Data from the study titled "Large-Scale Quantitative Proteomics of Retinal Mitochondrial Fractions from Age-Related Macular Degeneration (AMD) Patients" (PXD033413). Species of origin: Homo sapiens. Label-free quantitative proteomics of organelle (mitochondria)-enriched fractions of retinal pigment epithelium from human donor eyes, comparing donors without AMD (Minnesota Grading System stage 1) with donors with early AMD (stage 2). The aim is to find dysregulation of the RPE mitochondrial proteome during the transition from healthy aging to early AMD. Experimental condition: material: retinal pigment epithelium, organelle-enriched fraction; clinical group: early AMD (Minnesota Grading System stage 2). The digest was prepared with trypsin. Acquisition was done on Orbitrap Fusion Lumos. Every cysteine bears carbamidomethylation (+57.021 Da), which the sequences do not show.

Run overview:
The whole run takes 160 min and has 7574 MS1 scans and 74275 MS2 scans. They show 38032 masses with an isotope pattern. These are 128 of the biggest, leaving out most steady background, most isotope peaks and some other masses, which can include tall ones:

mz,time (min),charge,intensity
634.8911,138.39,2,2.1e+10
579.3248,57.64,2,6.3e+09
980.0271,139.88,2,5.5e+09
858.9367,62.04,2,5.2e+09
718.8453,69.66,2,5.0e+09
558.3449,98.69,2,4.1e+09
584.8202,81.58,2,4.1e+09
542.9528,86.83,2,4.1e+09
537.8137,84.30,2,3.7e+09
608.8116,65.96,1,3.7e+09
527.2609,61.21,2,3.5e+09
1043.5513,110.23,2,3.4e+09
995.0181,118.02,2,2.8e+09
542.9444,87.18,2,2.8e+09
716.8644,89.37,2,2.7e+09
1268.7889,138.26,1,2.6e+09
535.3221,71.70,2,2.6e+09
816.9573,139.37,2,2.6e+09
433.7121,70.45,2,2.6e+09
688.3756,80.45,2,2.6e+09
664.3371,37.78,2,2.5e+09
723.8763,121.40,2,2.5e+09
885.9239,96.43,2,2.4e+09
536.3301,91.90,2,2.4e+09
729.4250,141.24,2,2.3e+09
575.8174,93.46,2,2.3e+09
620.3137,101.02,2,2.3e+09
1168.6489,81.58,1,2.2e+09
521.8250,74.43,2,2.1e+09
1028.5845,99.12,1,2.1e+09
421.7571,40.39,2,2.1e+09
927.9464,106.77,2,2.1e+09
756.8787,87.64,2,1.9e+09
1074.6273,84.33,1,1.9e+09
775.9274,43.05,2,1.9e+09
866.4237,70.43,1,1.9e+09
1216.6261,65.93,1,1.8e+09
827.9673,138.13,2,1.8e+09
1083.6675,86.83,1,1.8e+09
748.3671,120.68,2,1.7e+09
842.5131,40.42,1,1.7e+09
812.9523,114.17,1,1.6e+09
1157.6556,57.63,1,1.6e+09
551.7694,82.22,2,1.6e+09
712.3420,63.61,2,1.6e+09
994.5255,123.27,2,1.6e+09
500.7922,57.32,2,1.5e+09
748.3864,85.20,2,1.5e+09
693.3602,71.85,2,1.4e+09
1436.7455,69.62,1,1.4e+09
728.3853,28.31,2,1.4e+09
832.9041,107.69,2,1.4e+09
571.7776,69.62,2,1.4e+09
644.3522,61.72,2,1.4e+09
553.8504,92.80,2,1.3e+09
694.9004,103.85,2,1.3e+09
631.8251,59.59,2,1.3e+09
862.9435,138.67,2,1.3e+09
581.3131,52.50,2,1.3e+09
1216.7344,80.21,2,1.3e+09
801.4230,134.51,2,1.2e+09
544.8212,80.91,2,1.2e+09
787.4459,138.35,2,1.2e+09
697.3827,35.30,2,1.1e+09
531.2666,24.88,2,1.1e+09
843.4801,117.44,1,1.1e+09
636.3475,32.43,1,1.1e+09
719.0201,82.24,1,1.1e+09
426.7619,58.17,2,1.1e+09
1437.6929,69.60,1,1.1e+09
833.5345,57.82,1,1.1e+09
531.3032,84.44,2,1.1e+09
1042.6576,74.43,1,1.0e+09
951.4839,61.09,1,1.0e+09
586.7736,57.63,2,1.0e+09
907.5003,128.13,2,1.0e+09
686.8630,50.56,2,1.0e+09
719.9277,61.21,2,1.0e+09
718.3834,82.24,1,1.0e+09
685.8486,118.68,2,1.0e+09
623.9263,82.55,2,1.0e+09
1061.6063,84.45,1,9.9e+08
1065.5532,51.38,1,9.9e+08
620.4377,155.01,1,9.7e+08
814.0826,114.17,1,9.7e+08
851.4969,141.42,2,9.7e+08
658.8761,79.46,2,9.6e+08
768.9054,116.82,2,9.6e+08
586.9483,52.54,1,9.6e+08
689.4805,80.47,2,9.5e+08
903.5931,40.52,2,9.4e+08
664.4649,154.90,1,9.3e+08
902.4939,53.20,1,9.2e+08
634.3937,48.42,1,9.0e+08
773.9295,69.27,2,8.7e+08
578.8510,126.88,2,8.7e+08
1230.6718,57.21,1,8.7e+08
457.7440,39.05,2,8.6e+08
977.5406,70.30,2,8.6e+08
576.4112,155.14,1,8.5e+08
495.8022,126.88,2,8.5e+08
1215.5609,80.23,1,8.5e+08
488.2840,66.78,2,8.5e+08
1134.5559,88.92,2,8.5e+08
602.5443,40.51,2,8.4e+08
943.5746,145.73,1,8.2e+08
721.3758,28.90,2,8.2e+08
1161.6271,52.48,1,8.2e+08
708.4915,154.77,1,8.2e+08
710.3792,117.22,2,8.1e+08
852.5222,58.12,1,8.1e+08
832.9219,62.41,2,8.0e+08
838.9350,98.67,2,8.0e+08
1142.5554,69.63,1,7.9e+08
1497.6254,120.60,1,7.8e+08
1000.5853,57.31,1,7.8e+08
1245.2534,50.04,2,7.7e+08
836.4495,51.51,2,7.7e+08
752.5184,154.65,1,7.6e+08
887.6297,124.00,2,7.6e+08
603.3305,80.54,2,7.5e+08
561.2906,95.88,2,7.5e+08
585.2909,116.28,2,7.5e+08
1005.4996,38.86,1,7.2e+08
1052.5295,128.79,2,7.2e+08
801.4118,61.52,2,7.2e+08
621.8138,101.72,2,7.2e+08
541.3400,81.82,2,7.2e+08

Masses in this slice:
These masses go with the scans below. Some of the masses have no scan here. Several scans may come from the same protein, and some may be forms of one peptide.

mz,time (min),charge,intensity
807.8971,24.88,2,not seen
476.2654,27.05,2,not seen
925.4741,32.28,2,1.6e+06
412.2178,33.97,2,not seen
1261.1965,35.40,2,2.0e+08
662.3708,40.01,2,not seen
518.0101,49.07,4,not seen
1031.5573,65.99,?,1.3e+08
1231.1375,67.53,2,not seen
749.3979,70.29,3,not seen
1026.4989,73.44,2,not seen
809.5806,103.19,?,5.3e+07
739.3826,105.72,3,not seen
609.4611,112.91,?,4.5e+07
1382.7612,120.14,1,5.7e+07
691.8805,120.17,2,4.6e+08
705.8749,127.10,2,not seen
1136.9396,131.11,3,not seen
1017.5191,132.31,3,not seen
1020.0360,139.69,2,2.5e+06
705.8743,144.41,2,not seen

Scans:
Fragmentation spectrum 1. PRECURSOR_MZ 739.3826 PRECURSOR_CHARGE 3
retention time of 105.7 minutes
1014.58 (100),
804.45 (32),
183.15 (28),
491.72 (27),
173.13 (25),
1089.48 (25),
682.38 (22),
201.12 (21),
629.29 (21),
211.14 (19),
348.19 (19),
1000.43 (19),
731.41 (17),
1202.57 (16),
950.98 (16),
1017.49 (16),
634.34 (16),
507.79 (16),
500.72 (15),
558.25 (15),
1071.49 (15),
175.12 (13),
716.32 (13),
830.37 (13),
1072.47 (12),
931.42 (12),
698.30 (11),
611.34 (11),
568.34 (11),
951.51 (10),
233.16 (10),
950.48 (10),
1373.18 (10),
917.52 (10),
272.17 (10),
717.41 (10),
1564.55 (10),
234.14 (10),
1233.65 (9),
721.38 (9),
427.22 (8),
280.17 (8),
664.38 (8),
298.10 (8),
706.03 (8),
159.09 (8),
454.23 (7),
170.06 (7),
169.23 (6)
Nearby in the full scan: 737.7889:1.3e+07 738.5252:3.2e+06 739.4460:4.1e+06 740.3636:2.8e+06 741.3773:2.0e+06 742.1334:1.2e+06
Best hit: HCIFASNTSALPISEIAAVSK
Chance of being right: 99%
Could also be: none found
Protein: Trifunctional enzyme subunit alpha, mitochondrial (HADHA, P40939)
Explained peaks: 1014.58 is y10, 804.45 is y8, 183.15 is int LP-28, 173.13 is int IS-28, 1089.48 is b10, 201.12 is int IS, 629.29 is b5, 211.14 is int LP, 1000.43 is b9-18, 1202.57 is b11, 507.79 is y10^2+, 500.72 is b9-18^2+, 558.25 is b4, 1071.49 is b10-18, 716.32 is b6, 830.37 is b7, 931.42 is b8, 698.30 is b6-18, 951.51 is y19-17^2+, 917.52 is y9, 717.41 is y7, 234.14 is y2, 427.22 is int PISE, 298.10 is b2

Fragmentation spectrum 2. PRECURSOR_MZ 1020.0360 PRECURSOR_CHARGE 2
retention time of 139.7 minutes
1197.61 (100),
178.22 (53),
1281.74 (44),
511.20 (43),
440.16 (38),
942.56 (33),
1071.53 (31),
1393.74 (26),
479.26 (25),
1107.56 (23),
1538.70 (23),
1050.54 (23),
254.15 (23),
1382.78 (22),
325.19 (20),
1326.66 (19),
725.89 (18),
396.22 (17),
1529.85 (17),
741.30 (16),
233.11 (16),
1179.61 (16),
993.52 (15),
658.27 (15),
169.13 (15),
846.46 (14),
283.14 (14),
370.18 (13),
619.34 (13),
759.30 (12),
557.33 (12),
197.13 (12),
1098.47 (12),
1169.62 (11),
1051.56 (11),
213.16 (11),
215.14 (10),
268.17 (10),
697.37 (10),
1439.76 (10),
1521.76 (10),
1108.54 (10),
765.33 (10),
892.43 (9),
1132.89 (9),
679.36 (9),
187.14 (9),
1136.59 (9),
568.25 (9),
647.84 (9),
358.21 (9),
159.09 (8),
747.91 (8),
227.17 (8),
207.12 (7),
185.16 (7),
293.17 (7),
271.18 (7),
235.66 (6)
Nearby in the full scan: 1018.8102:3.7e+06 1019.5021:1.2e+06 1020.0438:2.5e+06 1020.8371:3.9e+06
Best hit: KLDSLTTSFGFPVGAATLVD
Chance of being right: 90%
Could also be: none found
Protein: Trifunctional enzyme subunit alpha, mitochondrial (HADHA, P40939)
Explained peaks: 1197.61 is b11, 1393.74 is b13, 1050.54 is b10, 254.15 is int PVG, 325.19 is int PVGA, 725.89 is b14^2+, 396.22 is int PVGAA, 233.11 is y2, 1179.61 is b11-18, 993.52 is b9, 846.46 is b8, 557.33 is b5, 1169.62 is a11, 697.37 is b13^2+, 647.84 is b12^2+

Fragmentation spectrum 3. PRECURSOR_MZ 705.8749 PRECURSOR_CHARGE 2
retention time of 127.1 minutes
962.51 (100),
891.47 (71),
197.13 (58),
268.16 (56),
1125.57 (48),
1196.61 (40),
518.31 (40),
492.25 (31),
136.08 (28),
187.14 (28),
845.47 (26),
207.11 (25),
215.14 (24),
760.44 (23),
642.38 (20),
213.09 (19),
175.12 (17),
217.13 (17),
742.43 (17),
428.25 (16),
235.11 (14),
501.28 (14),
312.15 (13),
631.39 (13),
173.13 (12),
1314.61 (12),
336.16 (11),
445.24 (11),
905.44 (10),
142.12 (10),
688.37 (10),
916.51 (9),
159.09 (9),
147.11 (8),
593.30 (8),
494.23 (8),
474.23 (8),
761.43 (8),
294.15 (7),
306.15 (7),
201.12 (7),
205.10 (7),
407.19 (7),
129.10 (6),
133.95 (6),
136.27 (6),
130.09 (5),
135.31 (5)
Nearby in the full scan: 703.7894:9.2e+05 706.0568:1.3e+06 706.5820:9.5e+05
Best hit: LTAYAMT(fo)IPFVR
Chance of being right: 90%
Could also be: none found
Protein: Trifunctional enzyme subunit alpha, mitochondrial (HADHA, P40939)
Explained peaks: 962.51 is y8, 891.47 is y7, 197.13 is b2-18, 268.16 is b3-18, 1125.57 is y9, 1196.61 is y10, 518.31 is y4, 136.08 is imm Y, 187.14 is a2, 207.11 is int AY-28, 215.14 is b2, 760.44 is y6, 175.12 is y1, 742.43 is y6-18, 235.11 is int AY, 501.28 is y4-17, 631.39 is y5, 336.16 is int TAY, 306.15 is int AYA, 407.19 is int TAYA

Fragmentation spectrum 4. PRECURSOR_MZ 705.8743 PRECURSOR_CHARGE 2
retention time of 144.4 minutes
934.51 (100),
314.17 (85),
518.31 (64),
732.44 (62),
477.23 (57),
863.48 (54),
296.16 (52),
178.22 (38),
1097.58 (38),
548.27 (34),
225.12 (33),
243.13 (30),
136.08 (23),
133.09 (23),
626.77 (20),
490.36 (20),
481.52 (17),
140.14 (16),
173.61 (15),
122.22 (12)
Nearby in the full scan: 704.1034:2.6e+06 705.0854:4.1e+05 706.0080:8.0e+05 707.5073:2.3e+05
Best hit: (fo)-LTAYAMTIPFVR
Chance of being right: 90%
Could also be: none found
Protein: Trifunctional enzyme subunit alpha, mitochondrial (HADHA, P40939)
Explained peaks: 934.51 is y8, 314.17 is b3, 518.31 is y4, 732.44 is y6, 477.23 is b4, 863.48 is y7, 296.16 is b3-18, 1097.58 is y9, 548.27 is b5, 225.12 is b2-18, 243.13 is b2, 136.08 is imm Y

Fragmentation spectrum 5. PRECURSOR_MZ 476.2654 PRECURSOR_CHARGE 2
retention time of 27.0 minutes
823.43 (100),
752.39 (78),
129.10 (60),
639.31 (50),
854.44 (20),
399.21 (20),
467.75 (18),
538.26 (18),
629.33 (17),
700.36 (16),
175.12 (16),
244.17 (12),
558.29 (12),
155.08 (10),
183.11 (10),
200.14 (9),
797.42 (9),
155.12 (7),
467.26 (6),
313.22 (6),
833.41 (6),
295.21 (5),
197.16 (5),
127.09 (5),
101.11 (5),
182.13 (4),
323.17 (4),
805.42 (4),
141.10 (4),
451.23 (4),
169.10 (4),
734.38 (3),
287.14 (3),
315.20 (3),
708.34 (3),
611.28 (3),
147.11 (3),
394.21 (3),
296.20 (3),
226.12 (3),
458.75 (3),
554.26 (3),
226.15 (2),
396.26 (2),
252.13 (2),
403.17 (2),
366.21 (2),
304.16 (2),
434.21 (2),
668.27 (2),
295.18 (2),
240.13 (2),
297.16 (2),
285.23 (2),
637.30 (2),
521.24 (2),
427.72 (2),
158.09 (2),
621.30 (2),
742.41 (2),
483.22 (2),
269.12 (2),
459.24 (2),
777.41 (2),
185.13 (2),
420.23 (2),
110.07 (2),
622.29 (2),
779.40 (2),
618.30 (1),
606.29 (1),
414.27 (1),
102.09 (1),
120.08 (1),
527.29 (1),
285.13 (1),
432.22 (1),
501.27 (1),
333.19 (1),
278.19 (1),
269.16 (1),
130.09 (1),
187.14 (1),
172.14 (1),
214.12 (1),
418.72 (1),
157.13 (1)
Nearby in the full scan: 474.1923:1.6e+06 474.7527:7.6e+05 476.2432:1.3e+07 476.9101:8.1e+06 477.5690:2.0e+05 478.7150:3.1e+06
Best hit: KALTSFER
Chance of being right: 99%
Could also be: none found
Protein: Trifunctional enzyme subunit alpha, mitochondrial (HADHA, P40939)
Explained peaks: 823.43 is y7, 752.39 is y6, 639.31 is y5, 467.75 is parent-17^2+, 538.26 is y4, 175.12 is y1, 183.11 is b2-17, 200.14 is b2, 467.26 is parent-18^2+, 313.22 is b3, 295.21 is b3-18, 101.11 is a1, 182.13 is b2-18, 805.42 is y7-18, 451.23 is y3, 734.38 is y6-18, 287.14 is y2-17, 296.20 is b3-17, 396.26 is b4-18, 304.16 is y2, 434.21 is y3-17, 285.23 is a3, 521.24 is y4-17, 158.09 is y1-17, 621.30 is y5-18, 777.41 is b7, 185.13 is int AL, 622.29 is y5-17, 414.27 is b4, 120.08 is imm F, 172.14 is a2, 157.13 is int AL-28

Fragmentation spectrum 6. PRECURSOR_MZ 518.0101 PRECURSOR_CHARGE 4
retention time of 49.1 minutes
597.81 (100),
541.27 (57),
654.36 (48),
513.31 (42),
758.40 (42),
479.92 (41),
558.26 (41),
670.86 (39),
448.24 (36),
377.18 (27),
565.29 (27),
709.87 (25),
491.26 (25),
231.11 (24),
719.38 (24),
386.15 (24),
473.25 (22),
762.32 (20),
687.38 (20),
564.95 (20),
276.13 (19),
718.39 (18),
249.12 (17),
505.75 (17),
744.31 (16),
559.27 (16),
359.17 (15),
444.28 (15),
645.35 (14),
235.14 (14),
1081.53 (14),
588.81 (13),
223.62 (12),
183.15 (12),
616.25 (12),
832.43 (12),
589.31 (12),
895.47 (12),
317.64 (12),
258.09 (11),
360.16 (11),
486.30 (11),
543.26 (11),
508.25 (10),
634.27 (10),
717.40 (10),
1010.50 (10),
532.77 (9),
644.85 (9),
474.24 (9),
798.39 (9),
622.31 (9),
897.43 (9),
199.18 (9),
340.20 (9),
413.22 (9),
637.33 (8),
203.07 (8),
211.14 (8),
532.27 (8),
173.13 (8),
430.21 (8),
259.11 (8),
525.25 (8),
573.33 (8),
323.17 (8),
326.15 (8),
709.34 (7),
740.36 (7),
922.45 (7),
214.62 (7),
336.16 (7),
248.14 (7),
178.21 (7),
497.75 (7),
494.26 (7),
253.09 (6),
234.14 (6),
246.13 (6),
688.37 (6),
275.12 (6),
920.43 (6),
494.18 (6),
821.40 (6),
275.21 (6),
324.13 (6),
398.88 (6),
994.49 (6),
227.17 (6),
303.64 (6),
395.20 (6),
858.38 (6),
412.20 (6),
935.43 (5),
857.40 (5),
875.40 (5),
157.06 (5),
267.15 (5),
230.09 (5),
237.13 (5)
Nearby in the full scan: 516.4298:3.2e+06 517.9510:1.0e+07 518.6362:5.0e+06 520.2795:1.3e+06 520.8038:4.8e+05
Best hit: QFTPCQLLADHANSPNKK
Chance of being right: 99%
Could also be: none found
Protein: Trifunctional enzyme subunit alpha, mitochondrial (HADHA, P40939)
Explained peaks: 597.81 is y11^2+, 541.27 is y10^2+, 654.36 is y12^2+, 448.24 is y8^2+, 377.18 is b3, 565.29 is y15^3+ isotope, 709.87 is y13-17^2+, 231.11 is int FT-18, 386.15 is int PCQ, 762.32 is b6, 687.38 is y6, 564.95 is y15^3+, 276.13 is b2, 718.39 is y13^2+, 249.12 is int FT, 505.75 is y9^2+, 744.31 is b6-18, 359.17 is b3-18, 645.35 is y12-18^2+, 235.14 is y4-17^2+, 1081.53 is y10, 588.81 is y11-18^2+, 616.25 is b5-18, 589.31 is y11-17^2+, 895.47 is y8, 258.09 is int PC, 360.16 is b3-17, 486.30 is y4, 634.27 is b5, 1010.50 is y9, 532.77 is y10-18^2+ isotope, 798.39 is y14^2+, 199.18 is int LL-28, 340.20 is int PNK, 532.27 is y10-18^2+, 259.11 is b2-17, 573.33 is y5, 248.14 is a2, 253.09 is int DH, 275.21 is y2, 324.13 is int ADH, 398.88 is y11^3+, 227.17 is int LL, 858.38 is b7-17, 857.40 is b7-18, 875.40 is b7, 230.09 is int PC-28

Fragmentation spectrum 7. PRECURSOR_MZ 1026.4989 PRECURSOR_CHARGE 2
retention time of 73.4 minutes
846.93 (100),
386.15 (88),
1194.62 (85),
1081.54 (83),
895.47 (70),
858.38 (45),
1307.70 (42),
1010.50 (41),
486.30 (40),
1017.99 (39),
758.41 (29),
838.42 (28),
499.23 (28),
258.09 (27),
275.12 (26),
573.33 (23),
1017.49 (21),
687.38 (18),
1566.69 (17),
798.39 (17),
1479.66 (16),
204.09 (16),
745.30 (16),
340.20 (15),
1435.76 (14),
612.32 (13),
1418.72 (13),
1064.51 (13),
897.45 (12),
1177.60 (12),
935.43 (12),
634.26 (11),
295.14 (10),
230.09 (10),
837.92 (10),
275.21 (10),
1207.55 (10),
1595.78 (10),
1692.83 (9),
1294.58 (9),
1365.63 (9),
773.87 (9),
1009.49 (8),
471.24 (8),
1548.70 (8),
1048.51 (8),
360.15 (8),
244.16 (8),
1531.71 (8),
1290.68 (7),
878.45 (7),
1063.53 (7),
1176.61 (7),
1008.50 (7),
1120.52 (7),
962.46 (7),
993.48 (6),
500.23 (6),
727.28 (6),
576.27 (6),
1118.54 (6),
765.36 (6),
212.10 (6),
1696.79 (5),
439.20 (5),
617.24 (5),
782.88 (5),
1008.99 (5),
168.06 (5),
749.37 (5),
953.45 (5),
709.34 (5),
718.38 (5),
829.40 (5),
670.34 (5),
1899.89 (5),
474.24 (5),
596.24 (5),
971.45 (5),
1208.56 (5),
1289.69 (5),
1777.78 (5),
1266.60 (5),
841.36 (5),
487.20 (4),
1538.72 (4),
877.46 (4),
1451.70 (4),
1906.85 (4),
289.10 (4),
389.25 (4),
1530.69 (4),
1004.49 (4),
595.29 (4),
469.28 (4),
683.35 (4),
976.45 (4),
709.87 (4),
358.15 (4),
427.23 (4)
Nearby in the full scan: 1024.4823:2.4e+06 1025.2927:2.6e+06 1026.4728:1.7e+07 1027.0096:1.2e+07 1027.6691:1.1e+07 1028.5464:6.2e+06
Against scan 6, the neutral mass is about 17.03 Da lighter. Recurring here: that scan's y2, y4, y5, y6, y8, y9, y10 and y13^2+. Shifted by that mass: scan 6's b3 to 360.15, b5 to 617.24, b6 to 745.30, b7 to 858.38.
Best hit: (pyro)-QFTPCQLLADHANSPNKK
Chance of being right: 99%
Could also be: none found
Protein: Trifunctional enzyme subunit alpha, mitochondrial (HADHA, P40939)
Explained peaks: 846.93 is y15^2+, 386.15 is int PCQ, 1194.62 is y11, 1081.54 is y10, 895.47 is y8, 858.38 is b7, 1307.70 is y12, 1010.50 is y9, 486.30 is y4, 1017.99 is parent-17^2+, 758.41 is y7, 838.42 is y15-17^2+, 499.23 is int PCQL, 258.09 is int PC, 573.33 is y5, 1017.49 is parent-18^2+, 687.38 is y6, 1566.69 is b14, 1479.66 is b13, 745.30 is b6, 340.20 is int PNK, 1435.76 is y13, 612.32 is int PCQLL, 1418.72 is y13-17, 1064.51 is y10-17, 897.45 is y16^2+, 1177.60 is y11-17, 230.09 is int PC-28, 837.92 is y15-18^2+, 275.21 is y2, 1595.78 is y14, 1692.83 is y15, 1294.58 is b11, 1365.63 is b12, 1548.70 is b14-18, 360.15 is b3, 1290.68 is y12-17, 878.45 is y8-17, 1063.53 is y10-18, 1176.61 is y11-18, 727.28 is b6-18, 212.10 is int PN, 439.20 is b4-18, 617.24 is b5, 953.45 is b17^2+, 718.38 is y13^2+, 670.34 is y6-17, 971.45 is b8, 1289.69 is y12-18, 1777.78 is b16, 841.36 is b7-17, 487.20 is int TPCQ, 877.46 is y8-18, 289.10 is int CQ, 389.25 is y3, 469.28 is y4-17, 683.35 is int PCQLLA, 709.87 is y13-17^2+, 427.23 is int SPNK

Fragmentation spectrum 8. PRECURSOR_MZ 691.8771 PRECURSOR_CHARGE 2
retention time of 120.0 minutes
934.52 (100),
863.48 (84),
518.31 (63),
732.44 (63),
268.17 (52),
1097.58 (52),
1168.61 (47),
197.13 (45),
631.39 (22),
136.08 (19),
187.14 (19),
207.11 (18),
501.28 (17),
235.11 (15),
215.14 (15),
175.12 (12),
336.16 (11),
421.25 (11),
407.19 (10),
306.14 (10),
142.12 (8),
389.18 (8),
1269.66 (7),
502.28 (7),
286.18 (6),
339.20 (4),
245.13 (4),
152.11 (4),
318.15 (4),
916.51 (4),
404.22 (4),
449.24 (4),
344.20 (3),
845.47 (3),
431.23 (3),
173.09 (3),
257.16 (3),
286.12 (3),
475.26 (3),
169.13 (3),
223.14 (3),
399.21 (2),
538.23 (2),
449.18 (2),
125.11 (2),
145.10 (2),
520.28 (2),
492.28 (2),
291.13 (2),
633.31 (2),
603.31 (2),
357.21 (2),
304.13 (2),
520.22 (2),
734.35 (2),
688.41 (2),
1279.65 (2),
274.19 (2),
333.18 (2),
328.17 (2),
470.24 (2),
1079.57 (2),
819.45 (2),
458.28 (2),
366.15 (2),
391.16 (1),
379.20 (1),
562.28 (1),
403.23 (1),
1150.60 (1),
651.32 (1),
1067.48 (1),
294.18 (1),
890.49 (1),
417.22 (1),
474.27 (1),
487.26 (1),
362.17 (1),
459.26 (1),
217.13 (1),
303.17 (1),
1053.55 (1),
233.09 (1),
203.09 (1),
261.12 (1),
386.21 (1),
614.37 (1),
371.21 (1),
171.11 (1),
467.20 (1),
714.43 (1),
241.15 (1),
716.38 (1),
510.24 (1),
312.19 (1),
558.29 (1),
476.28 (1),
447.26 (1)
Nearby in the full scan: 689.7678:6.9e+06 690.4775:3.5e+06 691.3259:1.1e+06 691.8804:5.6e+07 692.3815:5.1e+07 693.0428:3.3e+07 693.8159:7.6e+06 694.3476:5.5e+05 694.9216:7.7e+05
Compared with scan 4, the neutral mass is about 27.99 Da lighter. Shared peaks include scan 4's y4, y6, y7, y8 and y9. Shifted by that mass: scan 4's b2 to 215.14, b3 to 286.18, b4 to 449.24, b5 to 520.28.
Best hit: LTAYAMTIPFVR
Chance of being right: 99%
Could also be: none found
Protein: Trifunctional enzyme subunit alpha, mitochondrial (HADHA, P40939)
Explained peaks: 934.52 is y8, 863.48 is y7, 518.31 is y4, 732.44 is y6, 268.17 is b3-18, 1097.58 is y9, 1168.61 is y10, 197.13 is b2-18, 631.39 is y5, 136.08 is imm Y, 187.14 is a2, 207.11 is int AY-28, 501.28 is y4-17, 235.11 is int AY, 215.14 is b2, 175.12 is y1, 336.16 is int TAY, 421.25 is a4, 407.19 is int TAYA, 306.14 is int AYA, 1269.66 is y11, 286.18 is b3, 245.13 is int PF, 318.15 is int TAY-18, 916.51 is y8-18, 449.24 is b4, 344.20 is int PFV, 845.47 is y7-18, 431.23 is b4-18, 173.09 is int TA, 257.16 is y2-17, 286.12 is int AMT-18, 145.10 is int TA-28, 520.28 is b5, 492.28 is a5, 633.31 is b6-18, 304.13 is int AMT, 734.35 is b7-18, 274.19 is y2, 1079.57 is y9-18, 366.15 is int YAM, 1150.60 is y10-18, 651.32 is b6, 294.18 is int TIP-18, 417.22 is int AMTI, 459.26 is int TIPF, 217.13 is int PF-28, 233.09 is int MT, 203.09 is int AM, 614.37 is y5-17, 467.20 is int YAMT, 714.43 is y6-18, 312.19 is int TIP

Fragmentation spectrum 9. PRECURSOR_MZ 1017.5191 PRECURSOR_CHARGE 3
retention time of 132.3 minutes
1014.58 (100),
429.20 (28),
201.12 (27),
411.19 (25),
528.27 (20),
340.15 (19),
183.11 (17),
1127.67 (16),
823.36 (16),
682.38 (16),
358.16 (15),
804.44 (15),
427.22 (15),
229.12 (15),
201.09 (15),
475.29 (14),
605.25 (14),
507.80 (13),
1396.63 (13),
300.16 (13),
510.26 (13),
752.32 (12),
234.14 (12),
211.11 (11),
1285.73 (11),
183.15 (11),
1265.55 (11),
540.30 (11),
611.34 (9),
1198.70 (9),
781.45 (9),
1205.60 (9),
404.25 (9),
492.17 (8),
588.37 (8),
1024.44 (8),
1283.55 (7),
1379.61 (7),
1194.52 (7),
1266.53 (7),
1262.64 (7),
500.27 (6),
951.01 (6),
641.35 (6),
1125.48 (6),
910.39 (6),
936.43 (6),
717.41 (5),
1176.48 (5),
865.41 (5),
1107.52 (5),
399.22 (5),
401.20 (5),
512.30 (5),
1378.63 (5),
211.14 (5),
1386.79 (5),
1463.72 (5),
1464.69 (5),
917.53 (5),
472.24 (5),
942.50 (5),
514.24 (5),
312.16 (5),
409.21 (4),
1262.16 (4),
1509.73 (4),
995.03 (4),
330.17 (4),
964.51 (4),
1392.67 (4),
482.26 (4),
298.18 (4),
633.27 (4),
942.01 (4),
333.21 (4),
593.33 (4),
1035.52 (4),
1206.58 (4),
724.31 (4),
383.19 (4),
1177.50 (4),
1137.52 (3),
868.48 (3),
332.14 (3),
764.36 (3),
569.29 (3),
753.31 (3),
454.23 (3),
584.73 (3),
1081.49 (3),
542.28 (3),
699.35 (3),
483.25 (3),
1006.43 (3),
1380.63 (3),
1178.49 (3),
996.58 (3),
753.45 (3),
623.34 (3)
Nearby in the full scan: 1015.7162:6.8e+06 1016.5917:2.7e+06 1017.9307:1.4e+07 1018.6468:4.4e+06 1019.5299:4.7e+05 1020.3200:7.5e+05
Relative to scan 1, the neutral mass is about 834.41 Da heavier. The peaks in common include that scan's y2, y7, y8, y9, y10 and y10^2+. Shifted by that mass: that scan's b4 to 1392.67 (b12 here).
Best hit: EVEAVIPD(-h2o)HCIFASNTSALPISEIAAVSK
Chance of being right: 60%
Could also be: EVEAVIPDHCIFAS(-h2o)NTSALPISEIAAVSK (20%)
Too few site-determining ions to place the modification firmly.
Protein: Trifunctional enzyme subunit alpha, mitochondrial (HADHA, P40939), if the peptide is right
Explained peaks (best match): 1014.58 is y10, 429.20 is b4, 201.12 is a2, 411.19 is b4-18, 528.27 is b5, 340.15 is b3-18, 1127.67 is y11, 358.16 is b3, 804.44 is y8, 427.22 is int PISE, 229.12 is b2, 201.09 is int EA, 475.29 is y5, 605.25 is int PD(-h2o)HCI, 507.80 is y10^2+, 300.16 is int VEA, 510.26 is b5-18, 752.32 is int PD(-h2o)HCIF, 234.14 is y2, 211.11 is b2-18, 1285.73 is y13, 183.15 is int IP-28, 540.30 is int PISEI, 611.34 is int PISEIA, 1198.70 is y12, 1205.60 is y23^2+, 404.25 is y4, 492.17 is int PD(-h2o)HC, 588.37 is y6, 500.27 is a5, 641.35 is b6, 717.41 is y7, 399.22 is int VEAV, 401.20 is a4, 211.14 is int IP, 1386.79 is y14, 917.53 is y9, 1262.16 is y24^2+, 330.17 is a3, 1392.67 is b12, 298.18 is int PIS, 333.21 is y3, 332.14 is int PD(-h2o)H, 996.58 is y10-18, 623.34 is b6-18

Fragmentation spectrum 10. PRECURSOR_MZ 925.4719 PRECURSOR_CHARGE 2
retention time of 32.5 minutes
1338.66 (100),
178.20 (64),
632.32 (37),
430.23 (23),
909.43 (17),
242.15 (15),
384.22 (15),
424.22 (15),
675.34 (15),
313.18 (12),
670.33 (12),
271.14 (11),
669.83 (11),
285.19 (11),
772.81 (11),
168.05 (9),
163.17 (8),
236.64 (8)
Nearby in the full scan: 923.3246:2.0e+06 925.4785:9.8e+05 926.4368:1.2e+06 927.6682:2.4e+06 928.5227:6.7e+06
Best hit: AGLAAQPPAASQGAQTPGEK
Chance of being right: 90%
Could also be: none found
Protein: SAYSvFN domain-containing protein 1 (SAYSD1, Q9NPB0)
Explained peaks: 1338.66 is y14, 430.23 is y4, 242.15 is b3, 384.22 is b5, 424.22 is int PPAAS, 313.18 is b4, 670.33 is y14^2+ isotope, 271.14 is int AAQ, 669.83 is y14^2+, 285.19 is a4

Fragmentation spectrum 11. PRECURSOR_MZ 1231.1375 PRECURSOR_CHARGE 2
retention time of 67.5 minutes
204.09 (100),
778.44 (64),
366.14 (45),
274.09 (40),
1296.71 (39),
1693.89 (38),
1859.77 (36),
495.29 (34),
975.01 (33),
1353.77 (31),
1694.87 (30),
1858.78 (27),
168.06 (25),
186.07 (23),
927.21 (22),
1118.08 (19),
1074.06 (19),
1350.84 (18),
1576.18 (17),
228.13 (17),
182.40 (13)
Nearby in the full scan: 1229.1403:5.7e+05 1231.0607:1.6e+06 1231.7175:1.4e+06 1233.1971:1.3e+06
Best hit: NLSPTPASPN(deam)QGPPPQVPVSPGPPK
Chance of being right: 70%
Could also be: NLSPTPASPNQ(deam)GPPPQVPVSPGPPK (15%)
Too few site-determining ions to place the modification firmly.
Protein: Endoplasmic reticulum junction formation protein lunapark (LNPK, Q9C0E8)
Explained peaks (best match): 778.44 is y8, 1693.89 is y17, 495.29 is y5, 975.01 is y20^2+, 1074.06 is y22^2+, 228.13 is b2

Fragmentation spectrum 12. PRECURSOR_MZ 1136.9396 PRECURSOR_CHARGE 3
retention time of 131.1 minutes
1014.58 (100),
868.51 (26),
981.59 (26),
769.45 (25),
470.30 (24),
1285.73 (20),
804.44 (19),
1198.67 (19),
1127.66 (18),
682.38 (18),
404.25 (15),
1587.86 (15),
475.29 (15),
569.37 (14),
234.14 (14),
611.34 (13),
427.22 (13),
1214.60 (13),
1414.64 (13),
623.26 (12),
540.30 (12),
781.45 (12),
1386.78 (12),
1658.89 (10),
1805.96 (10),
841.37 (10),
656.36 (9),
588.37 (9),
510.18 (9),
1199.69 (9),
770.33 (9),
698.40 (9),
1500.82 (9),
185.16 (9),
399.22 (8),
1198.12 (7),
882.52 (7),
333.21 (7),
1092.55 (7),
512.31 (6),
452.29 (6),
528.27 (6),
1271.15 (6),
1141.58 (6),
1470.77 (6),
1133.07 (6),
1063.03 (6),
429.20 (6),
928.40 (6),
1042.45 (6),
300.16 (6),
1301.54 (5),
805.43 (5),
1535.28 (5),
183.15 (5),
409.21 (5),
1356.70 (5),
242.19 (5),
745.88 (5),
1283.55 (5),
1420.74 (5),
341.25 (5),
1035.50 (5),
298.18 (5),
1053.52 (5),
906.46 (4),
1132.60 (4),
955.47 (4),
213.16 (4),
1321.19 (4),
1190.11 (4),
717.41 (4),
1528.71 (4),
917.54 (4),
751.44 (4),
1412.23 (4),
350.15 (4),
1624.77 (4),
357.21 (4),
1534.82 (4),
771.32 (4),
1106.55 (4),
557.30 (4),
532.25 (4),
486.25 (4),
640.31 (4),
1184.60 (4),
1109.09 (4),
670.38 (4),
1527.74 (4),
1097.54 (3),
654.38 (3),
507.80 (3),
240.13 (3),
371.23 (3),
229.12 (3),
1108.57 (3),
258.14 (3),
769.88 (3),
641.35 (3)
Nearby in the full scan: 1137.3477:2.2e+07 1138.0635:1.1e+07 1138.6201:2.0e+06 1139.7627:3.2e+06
Against scan 1, the neutral mass is about 1192.67 Da heavier. Recurring here: that scan's y2, y7, y8, y10 and y10^2+.
Best hit: VLKEVEAVIPDHCIFASNTSALPISEIAAVSK
Chance of being right: 99%
Could also be: none found
Protein: Trifunctional enzyme subunit alpha, mitochondrial (HADHA, P40939)
Explained peaks: 1014.58 is y10, 868.51 is b8, 981.59 is b9, 769.45 is b7, 470.30 is b4, 1285.73 is y13, 804.44 is y8, 1127.66 is y11, 404.25 is y4, 1587.86 is y16, 475.29 is y5, 569.37 is b5, 234.14 is y2, 611.34 is int PISEIA, 427.22 is int PISE, 1214.60 is y23^2+, 623.26 is int PDHCI, 540.30 is int PISEI, 1386.78 is y14, 1658.89 is y17, 1805.96 is y18, 588.37 is y6, 510.18 is int PDHC, 770.33 is int PDHCIF, 1500.82 is y15, 185.16 is a2, 399.22 is int VEAV, 1198.12 is b22^2+, 333.21 is y3, 452.29 is b4-18, 1271.15 is y24^2+, 1141.58 is b21^2+, 429.20 is int EVEA, 300.16 is int VEA, 242.19 is int LK, 745.88 is b13^2+, 1420.74 is y27^2+, 341.25 is b3, 298.18 is int PIS, 213.16 is b2, 717.41 is y7, 751.44 is b7-18, 350.15 is int PDH, 357.21 is int KEV, 486.25 is int KEVE, 1097.54 is b20-17^2+, 507.80 is y10^2+, 240.13 is int KE-18, 371.23 is int LKE, 229.12 is int EV, 1108.57 is y21^2+, 258.14 is int KE

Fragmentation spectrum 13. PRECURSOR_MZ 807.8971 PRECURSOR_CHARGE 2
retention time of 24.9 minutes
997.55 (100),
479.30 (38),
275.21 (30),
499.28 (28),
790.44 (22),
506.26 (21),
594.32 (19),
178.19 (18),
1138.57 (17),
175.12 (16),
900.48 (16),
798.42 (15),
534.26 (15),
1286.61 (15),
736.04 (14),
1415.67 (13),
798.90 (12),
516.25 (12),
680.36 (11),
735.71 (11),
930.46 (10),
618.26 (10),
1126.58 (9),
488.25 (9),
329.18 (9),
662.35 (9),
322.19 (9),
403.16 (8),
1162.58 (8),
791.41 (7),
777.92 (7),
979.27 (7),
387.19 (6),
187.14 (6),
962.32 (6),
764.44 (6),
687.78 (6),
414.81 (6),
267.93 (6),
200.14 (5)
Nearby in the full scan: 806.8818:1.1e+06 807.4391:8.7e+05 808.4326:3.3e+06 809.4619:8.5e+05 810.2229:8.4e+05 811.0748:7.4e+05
Best hit: AKECEPPSAGAAVTAR
Chance of being right: 90%
Could also be: none found
Protein: Endoplasmic reticulum junction formation protein lunapark (LNPK, Q9C0E8)
Explained peaks: 997.55 is y11, 499.28 is y11^2+, 175.12 is y1, 900.48 is y10, 1286.61 is y13, 1415.67 is y14, 798.90 is parent-18^2+, 618.26 is b5, 1126.58 is y12, 329.18 is b3, 200.14 is b2

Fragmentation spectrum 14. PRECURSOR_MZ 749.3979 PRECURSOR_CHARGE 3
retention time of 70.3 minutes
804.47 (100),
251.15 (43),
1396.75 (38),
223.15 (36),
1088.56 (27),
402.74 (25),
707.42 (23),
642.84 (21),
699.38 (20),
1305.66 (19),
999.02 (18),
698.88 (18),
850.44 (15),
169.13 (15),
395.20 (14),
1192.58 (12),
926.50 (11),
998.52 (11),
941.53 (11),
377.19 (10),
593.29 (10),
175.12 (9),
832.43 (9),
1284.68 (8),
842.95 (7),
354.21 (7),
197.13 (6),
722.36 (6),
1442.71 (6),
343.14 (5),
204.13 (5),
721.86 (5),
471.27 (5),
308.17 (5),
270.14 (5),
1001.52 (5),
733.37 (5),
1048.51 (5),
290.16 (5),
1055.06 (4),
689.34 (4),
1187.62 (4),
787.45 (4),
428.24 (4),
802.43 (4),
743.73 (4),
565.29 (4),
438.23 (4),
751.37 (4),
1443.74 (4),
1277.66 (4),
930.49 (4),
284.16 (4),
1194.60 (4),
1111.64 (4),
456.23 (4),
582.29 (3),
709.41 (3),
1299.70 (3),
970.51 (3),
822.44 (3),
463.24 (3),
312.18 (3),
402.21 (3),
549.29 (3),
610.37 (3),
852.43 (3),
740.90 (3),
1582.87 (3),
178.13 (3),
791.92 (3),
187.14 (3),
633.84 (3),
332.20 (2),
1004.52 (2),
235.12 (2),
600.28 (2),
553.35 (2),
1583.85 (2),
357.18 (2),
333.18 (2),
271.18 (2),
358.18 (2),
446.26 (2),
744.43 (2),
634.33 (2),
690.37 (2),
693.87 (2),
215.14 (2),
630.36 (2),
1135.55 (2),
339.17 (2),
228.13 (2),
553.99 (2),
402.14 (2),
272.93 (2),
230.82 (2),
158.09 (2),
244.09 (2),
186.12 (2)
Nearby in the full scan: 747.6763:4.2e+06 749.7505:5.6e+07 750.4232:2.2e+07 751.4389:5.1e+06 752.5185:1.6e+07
Best hit: HLGSPATSVPGMGLHPPGPPLAR
Chance of being right: 99%
Could also be: none found
Protein: Endoplasmic reticulum junction formation protein lunapark (LNPK, Q9C0E8)
Explained peaks: 804.47 is y8, 251.15 is b2, 1396.75 is y14, 223.15 is a2, 402.74 is y8^2+, 707.42 is y7, 699.38 is y14^2+ isotope, 1305.66 is b14, 999.02 is y21^2+ isotope, 698.88 is y14^2+, 850.44 is b9, 169.13 is int VP-28, 395.20 is b4, 1192.58 is b13, 926.50 is y19^2+, 998.52 is y21^2+, 941.53 is y9, 377.19 is b4-18, 593.29 is int PGMGLH, 175.12 is y1, 832.43 is b9-18, 354.21 is y7^2+, 197.13 is int VP, 722.36 is b15^2+ isotope, 1442.71 is b15, 343.14 is int PGMG, 721.86 is b15^2+, 471.27 is y9^2+, 308.17 is b3, 270.14 is int PAT, 733.37 is b8-18, 290.16 is b3-18, 1055.06 is y22^2+, 787.45 is y8-17, 743.73 is parent-17^3+, 751.37 is b8, 1277.66 is a14, 284.16 is int SVP, 1111.64 is y11, 456.23 is int PGMGL, 1299.70 is y13, 610.37 is y6, 1582.87 is y16, 791.92 is y16^2+, 1004.52 is b11, 235.12 is int HP, 553.35 is y5, 357.18 is int SPAT, 690.37 is y14-17^2+, 1135.55 is b12, 158.09 is y1-17

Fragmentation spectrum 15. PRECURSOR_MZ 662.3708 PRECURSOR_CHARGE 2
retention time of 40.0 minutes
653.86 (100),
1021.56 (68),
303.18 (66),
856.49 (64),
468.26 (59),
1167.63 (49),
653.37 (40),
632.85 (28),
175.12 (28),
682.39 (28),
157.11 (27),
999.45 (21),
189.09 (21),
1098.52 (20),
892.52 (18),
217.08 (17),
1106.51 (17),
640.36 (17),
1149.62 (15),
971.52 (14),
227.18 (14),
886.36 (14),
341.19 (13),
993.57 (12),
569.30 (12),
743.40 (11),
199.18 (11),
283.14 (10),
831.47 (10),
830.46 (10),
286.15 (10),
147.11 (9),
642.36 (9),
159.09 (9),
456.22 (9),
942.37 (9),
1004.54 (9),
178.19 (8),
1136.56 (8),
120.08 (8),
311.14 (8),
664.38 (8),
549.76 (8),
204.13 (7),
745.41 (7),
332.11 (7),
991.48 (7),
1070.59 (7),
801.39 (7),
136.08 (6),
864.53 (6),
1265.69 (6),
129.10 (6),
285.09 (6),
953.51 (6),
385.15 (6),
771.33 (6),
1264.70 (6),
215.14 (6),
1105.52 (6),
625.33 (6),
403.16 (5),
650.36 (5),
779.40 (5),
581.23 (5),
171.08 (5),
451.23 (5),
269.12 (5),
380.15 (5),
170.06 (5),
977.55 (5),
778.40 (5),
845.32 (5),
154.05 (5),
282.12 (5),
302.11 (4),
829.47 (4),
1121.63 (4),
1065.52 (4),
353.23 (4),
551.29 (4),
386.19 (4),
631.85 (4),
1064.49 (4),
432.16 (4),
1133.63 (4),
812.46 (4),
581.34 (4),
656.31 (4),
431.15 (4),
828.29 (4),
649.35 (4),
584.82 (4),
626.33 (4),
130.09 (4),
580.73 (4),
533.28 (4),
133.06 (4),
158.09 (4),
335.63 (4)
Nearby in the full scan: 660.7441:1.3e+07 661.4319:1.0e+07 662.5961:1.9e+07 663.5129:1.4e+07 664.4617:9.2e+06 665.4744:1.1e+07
Best hit: RPVDITPLEQR
Chance of being right: 99%
Could also be: none found
Protein: Coiled-coil domain-containing protein 90B, mitochondrial (CCDC90B, Q9GZT6)
Explained peaks: 653.86 is parent-17^2+, 1021.56 is b9, 303.18 is y2, 856.49 is y7, 468.26 is b4, 1167.63 is y10, 653.37 is parent-18^2+, 175.12 is y1, 682.39 is b6, 157.11 is y1-18, 892.52 is b8, 1149.62 is b10, 971.52 is y8, 993.57 is a9, 743.40 is y6, 286.15 is y2-17, 642.36 is y5, 1004.54 is b9-17, 664.38 is b6-18, 1070.59 is y9, 864.53 is a8, 953.51 is y8-18, 215.14 is int IT, 625.33 is y5-17, 451.23 is b4-17, 1121.63 is a10, 353.23 is b3, 581.34 is b5, 158.09 is y1-17
Likely interfering peptide: SEDCFILDHGK (2+), giving 147.11 is y1, 204.13 is y2, 217.08 is b2, 332.11 is b3, 341.19 is y3, 456.22 is y4, 569.30 is y5

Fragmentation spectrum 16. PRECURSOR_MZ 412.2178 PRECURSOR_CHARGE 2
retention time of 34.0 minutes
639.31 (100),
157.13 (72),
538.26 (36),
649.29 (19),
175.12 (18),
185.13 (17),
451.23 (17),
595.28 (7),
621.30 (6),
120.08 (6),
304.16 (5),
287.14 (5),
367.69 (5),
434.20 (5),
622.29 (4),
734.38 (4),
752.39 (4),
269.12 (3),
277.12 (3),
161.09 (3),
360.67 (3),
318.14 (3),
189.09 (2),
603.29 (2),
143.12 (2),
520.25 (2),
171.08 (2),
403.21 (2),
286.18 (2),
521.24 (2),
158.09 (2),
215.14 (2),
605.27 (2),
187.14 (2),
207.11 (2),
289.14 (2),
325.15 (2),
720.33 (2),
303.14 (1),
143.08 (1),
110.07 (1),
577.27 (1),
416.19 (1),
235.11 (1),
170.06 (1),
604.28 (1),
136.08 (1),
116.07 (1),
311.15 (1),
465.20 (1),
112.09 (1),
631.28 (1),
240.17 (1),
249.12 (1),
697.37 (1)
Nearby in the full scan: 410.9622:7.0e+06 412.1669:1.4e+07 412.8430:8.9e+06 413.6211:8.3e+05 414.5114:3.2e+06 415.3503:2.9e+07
Relative to scan 5, this peptide measures about 128.10 Da lighter. Recurring here: that scan's y1, y2, y3, y4, y5 and y6. Moved by the same mass: that scan's b3 to 185.13 (b2 here), b4 to 286.18 (b3 here).
Best hit: ALTSFER
Chance of being right: 99%
Could also be: none found
Protein: Trifunctional enzyme subunit alpha, mitochondrial (HADHA, P40939)
Explained peaks: 639.31 is y5, 157.13 is a2, 538.26 is y4, 175.12 is y1, 185.13 is b2, 451.23 is y3, 621.30 is y5-18, 120.08 is imm F, 304.16 is y2, 287.14 is y2-17, 367.69 is y6-18^2+, 434.20 is y3-17, 734.38 is y6-18, 752.39 is y6, 277.12 is int FE, 161.09 is int TS-28, 189.09 is int TS, 520.25 is y4-18, 171.08 is int TS-18, 403.21 is parent-18^2+, 286.18 is b3, 521.24 is y4-17, 158.09 is y1-17, 215.14 is int LT, 187.14 is int LT-28, 207.11 is int SF-28, 235.11 is int SF, 311.15 is y5-18^2+, 465.20 is int TSFE, 112.09 is imm R-17, 249.12 is int FE-28

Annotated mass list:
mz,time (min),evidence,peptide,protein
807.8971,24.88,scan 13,AKECEPPSAGAAVTAR,LNPK
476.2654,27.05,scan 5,KALTSFER,HADHA
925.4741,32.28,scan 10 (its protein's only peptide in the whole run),AGLAAQPPAASQGAQTPGEK,SAYSD1 (rests on one peptide)
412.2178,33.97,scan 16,ALTSFER,HADHA
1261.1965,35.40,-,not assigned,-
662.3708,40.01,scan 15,RPVDITPLEQR,CCDC90B
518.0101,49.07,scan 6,QFTPCQLLADHANSPNKK,HADHA
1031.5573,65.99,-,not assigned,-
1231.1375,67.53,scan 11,NLSPTPASPN(deam)QGPPPQVPVSPGPPK (site uncertain),LNPK
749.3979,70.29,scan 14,HLGSPATSVPGMGLHPPGPPLAR,LNPK
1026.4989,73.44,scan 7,(pyro)-QFTPCQLLADHANSPNKK,HADHA
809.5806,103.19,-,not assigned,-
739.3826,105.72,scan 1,HCIFASNTSALPISEIAAVSK,HADHA
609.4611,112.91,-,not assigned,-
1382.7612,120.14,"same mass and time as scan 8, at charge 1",LTAYAMTIPFVR,HADHA
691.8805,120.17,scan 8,LTAYAMTIPFVR,HADHA
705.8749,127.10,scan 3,LTAYAMT(fo)IPFVR,HADHA
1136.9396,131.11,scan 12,VLKEVEAVIPDHCIFASNTSALPISEIAAVSK,HADHA
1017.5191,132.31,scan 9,EVEAVIPD(-h2o)HCIFASNTSALPISEIAAVSK (uncertain),"HADHA, if the peptide is right"
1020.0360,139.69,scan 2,KLDSLTTSFGFPVGAATLVD,HADHA
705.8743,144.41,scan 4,(fo)-LTAYAMTIPFVR,HADHA

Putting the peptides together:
- Scans 1, 2, 3, 4, 5, 6, 7, 8, 12 and 16: 7 peptides of Trifunctional enzyme subunit alpha, mitochondrial (HADHA, P40939). These scans cover residues 268-279, 415-422, 458-489, 570-589 and 743-760 of its 763 residues. Scan 9 may belong here too.
- Scans 11, 13 and 14: 3 peptides of Endoplasmic reticulum junction formation protein lunapark (LNPK, Q9C0E8). These scans cover residues 146-161, 175-199 and 224-246 of its 428 residues.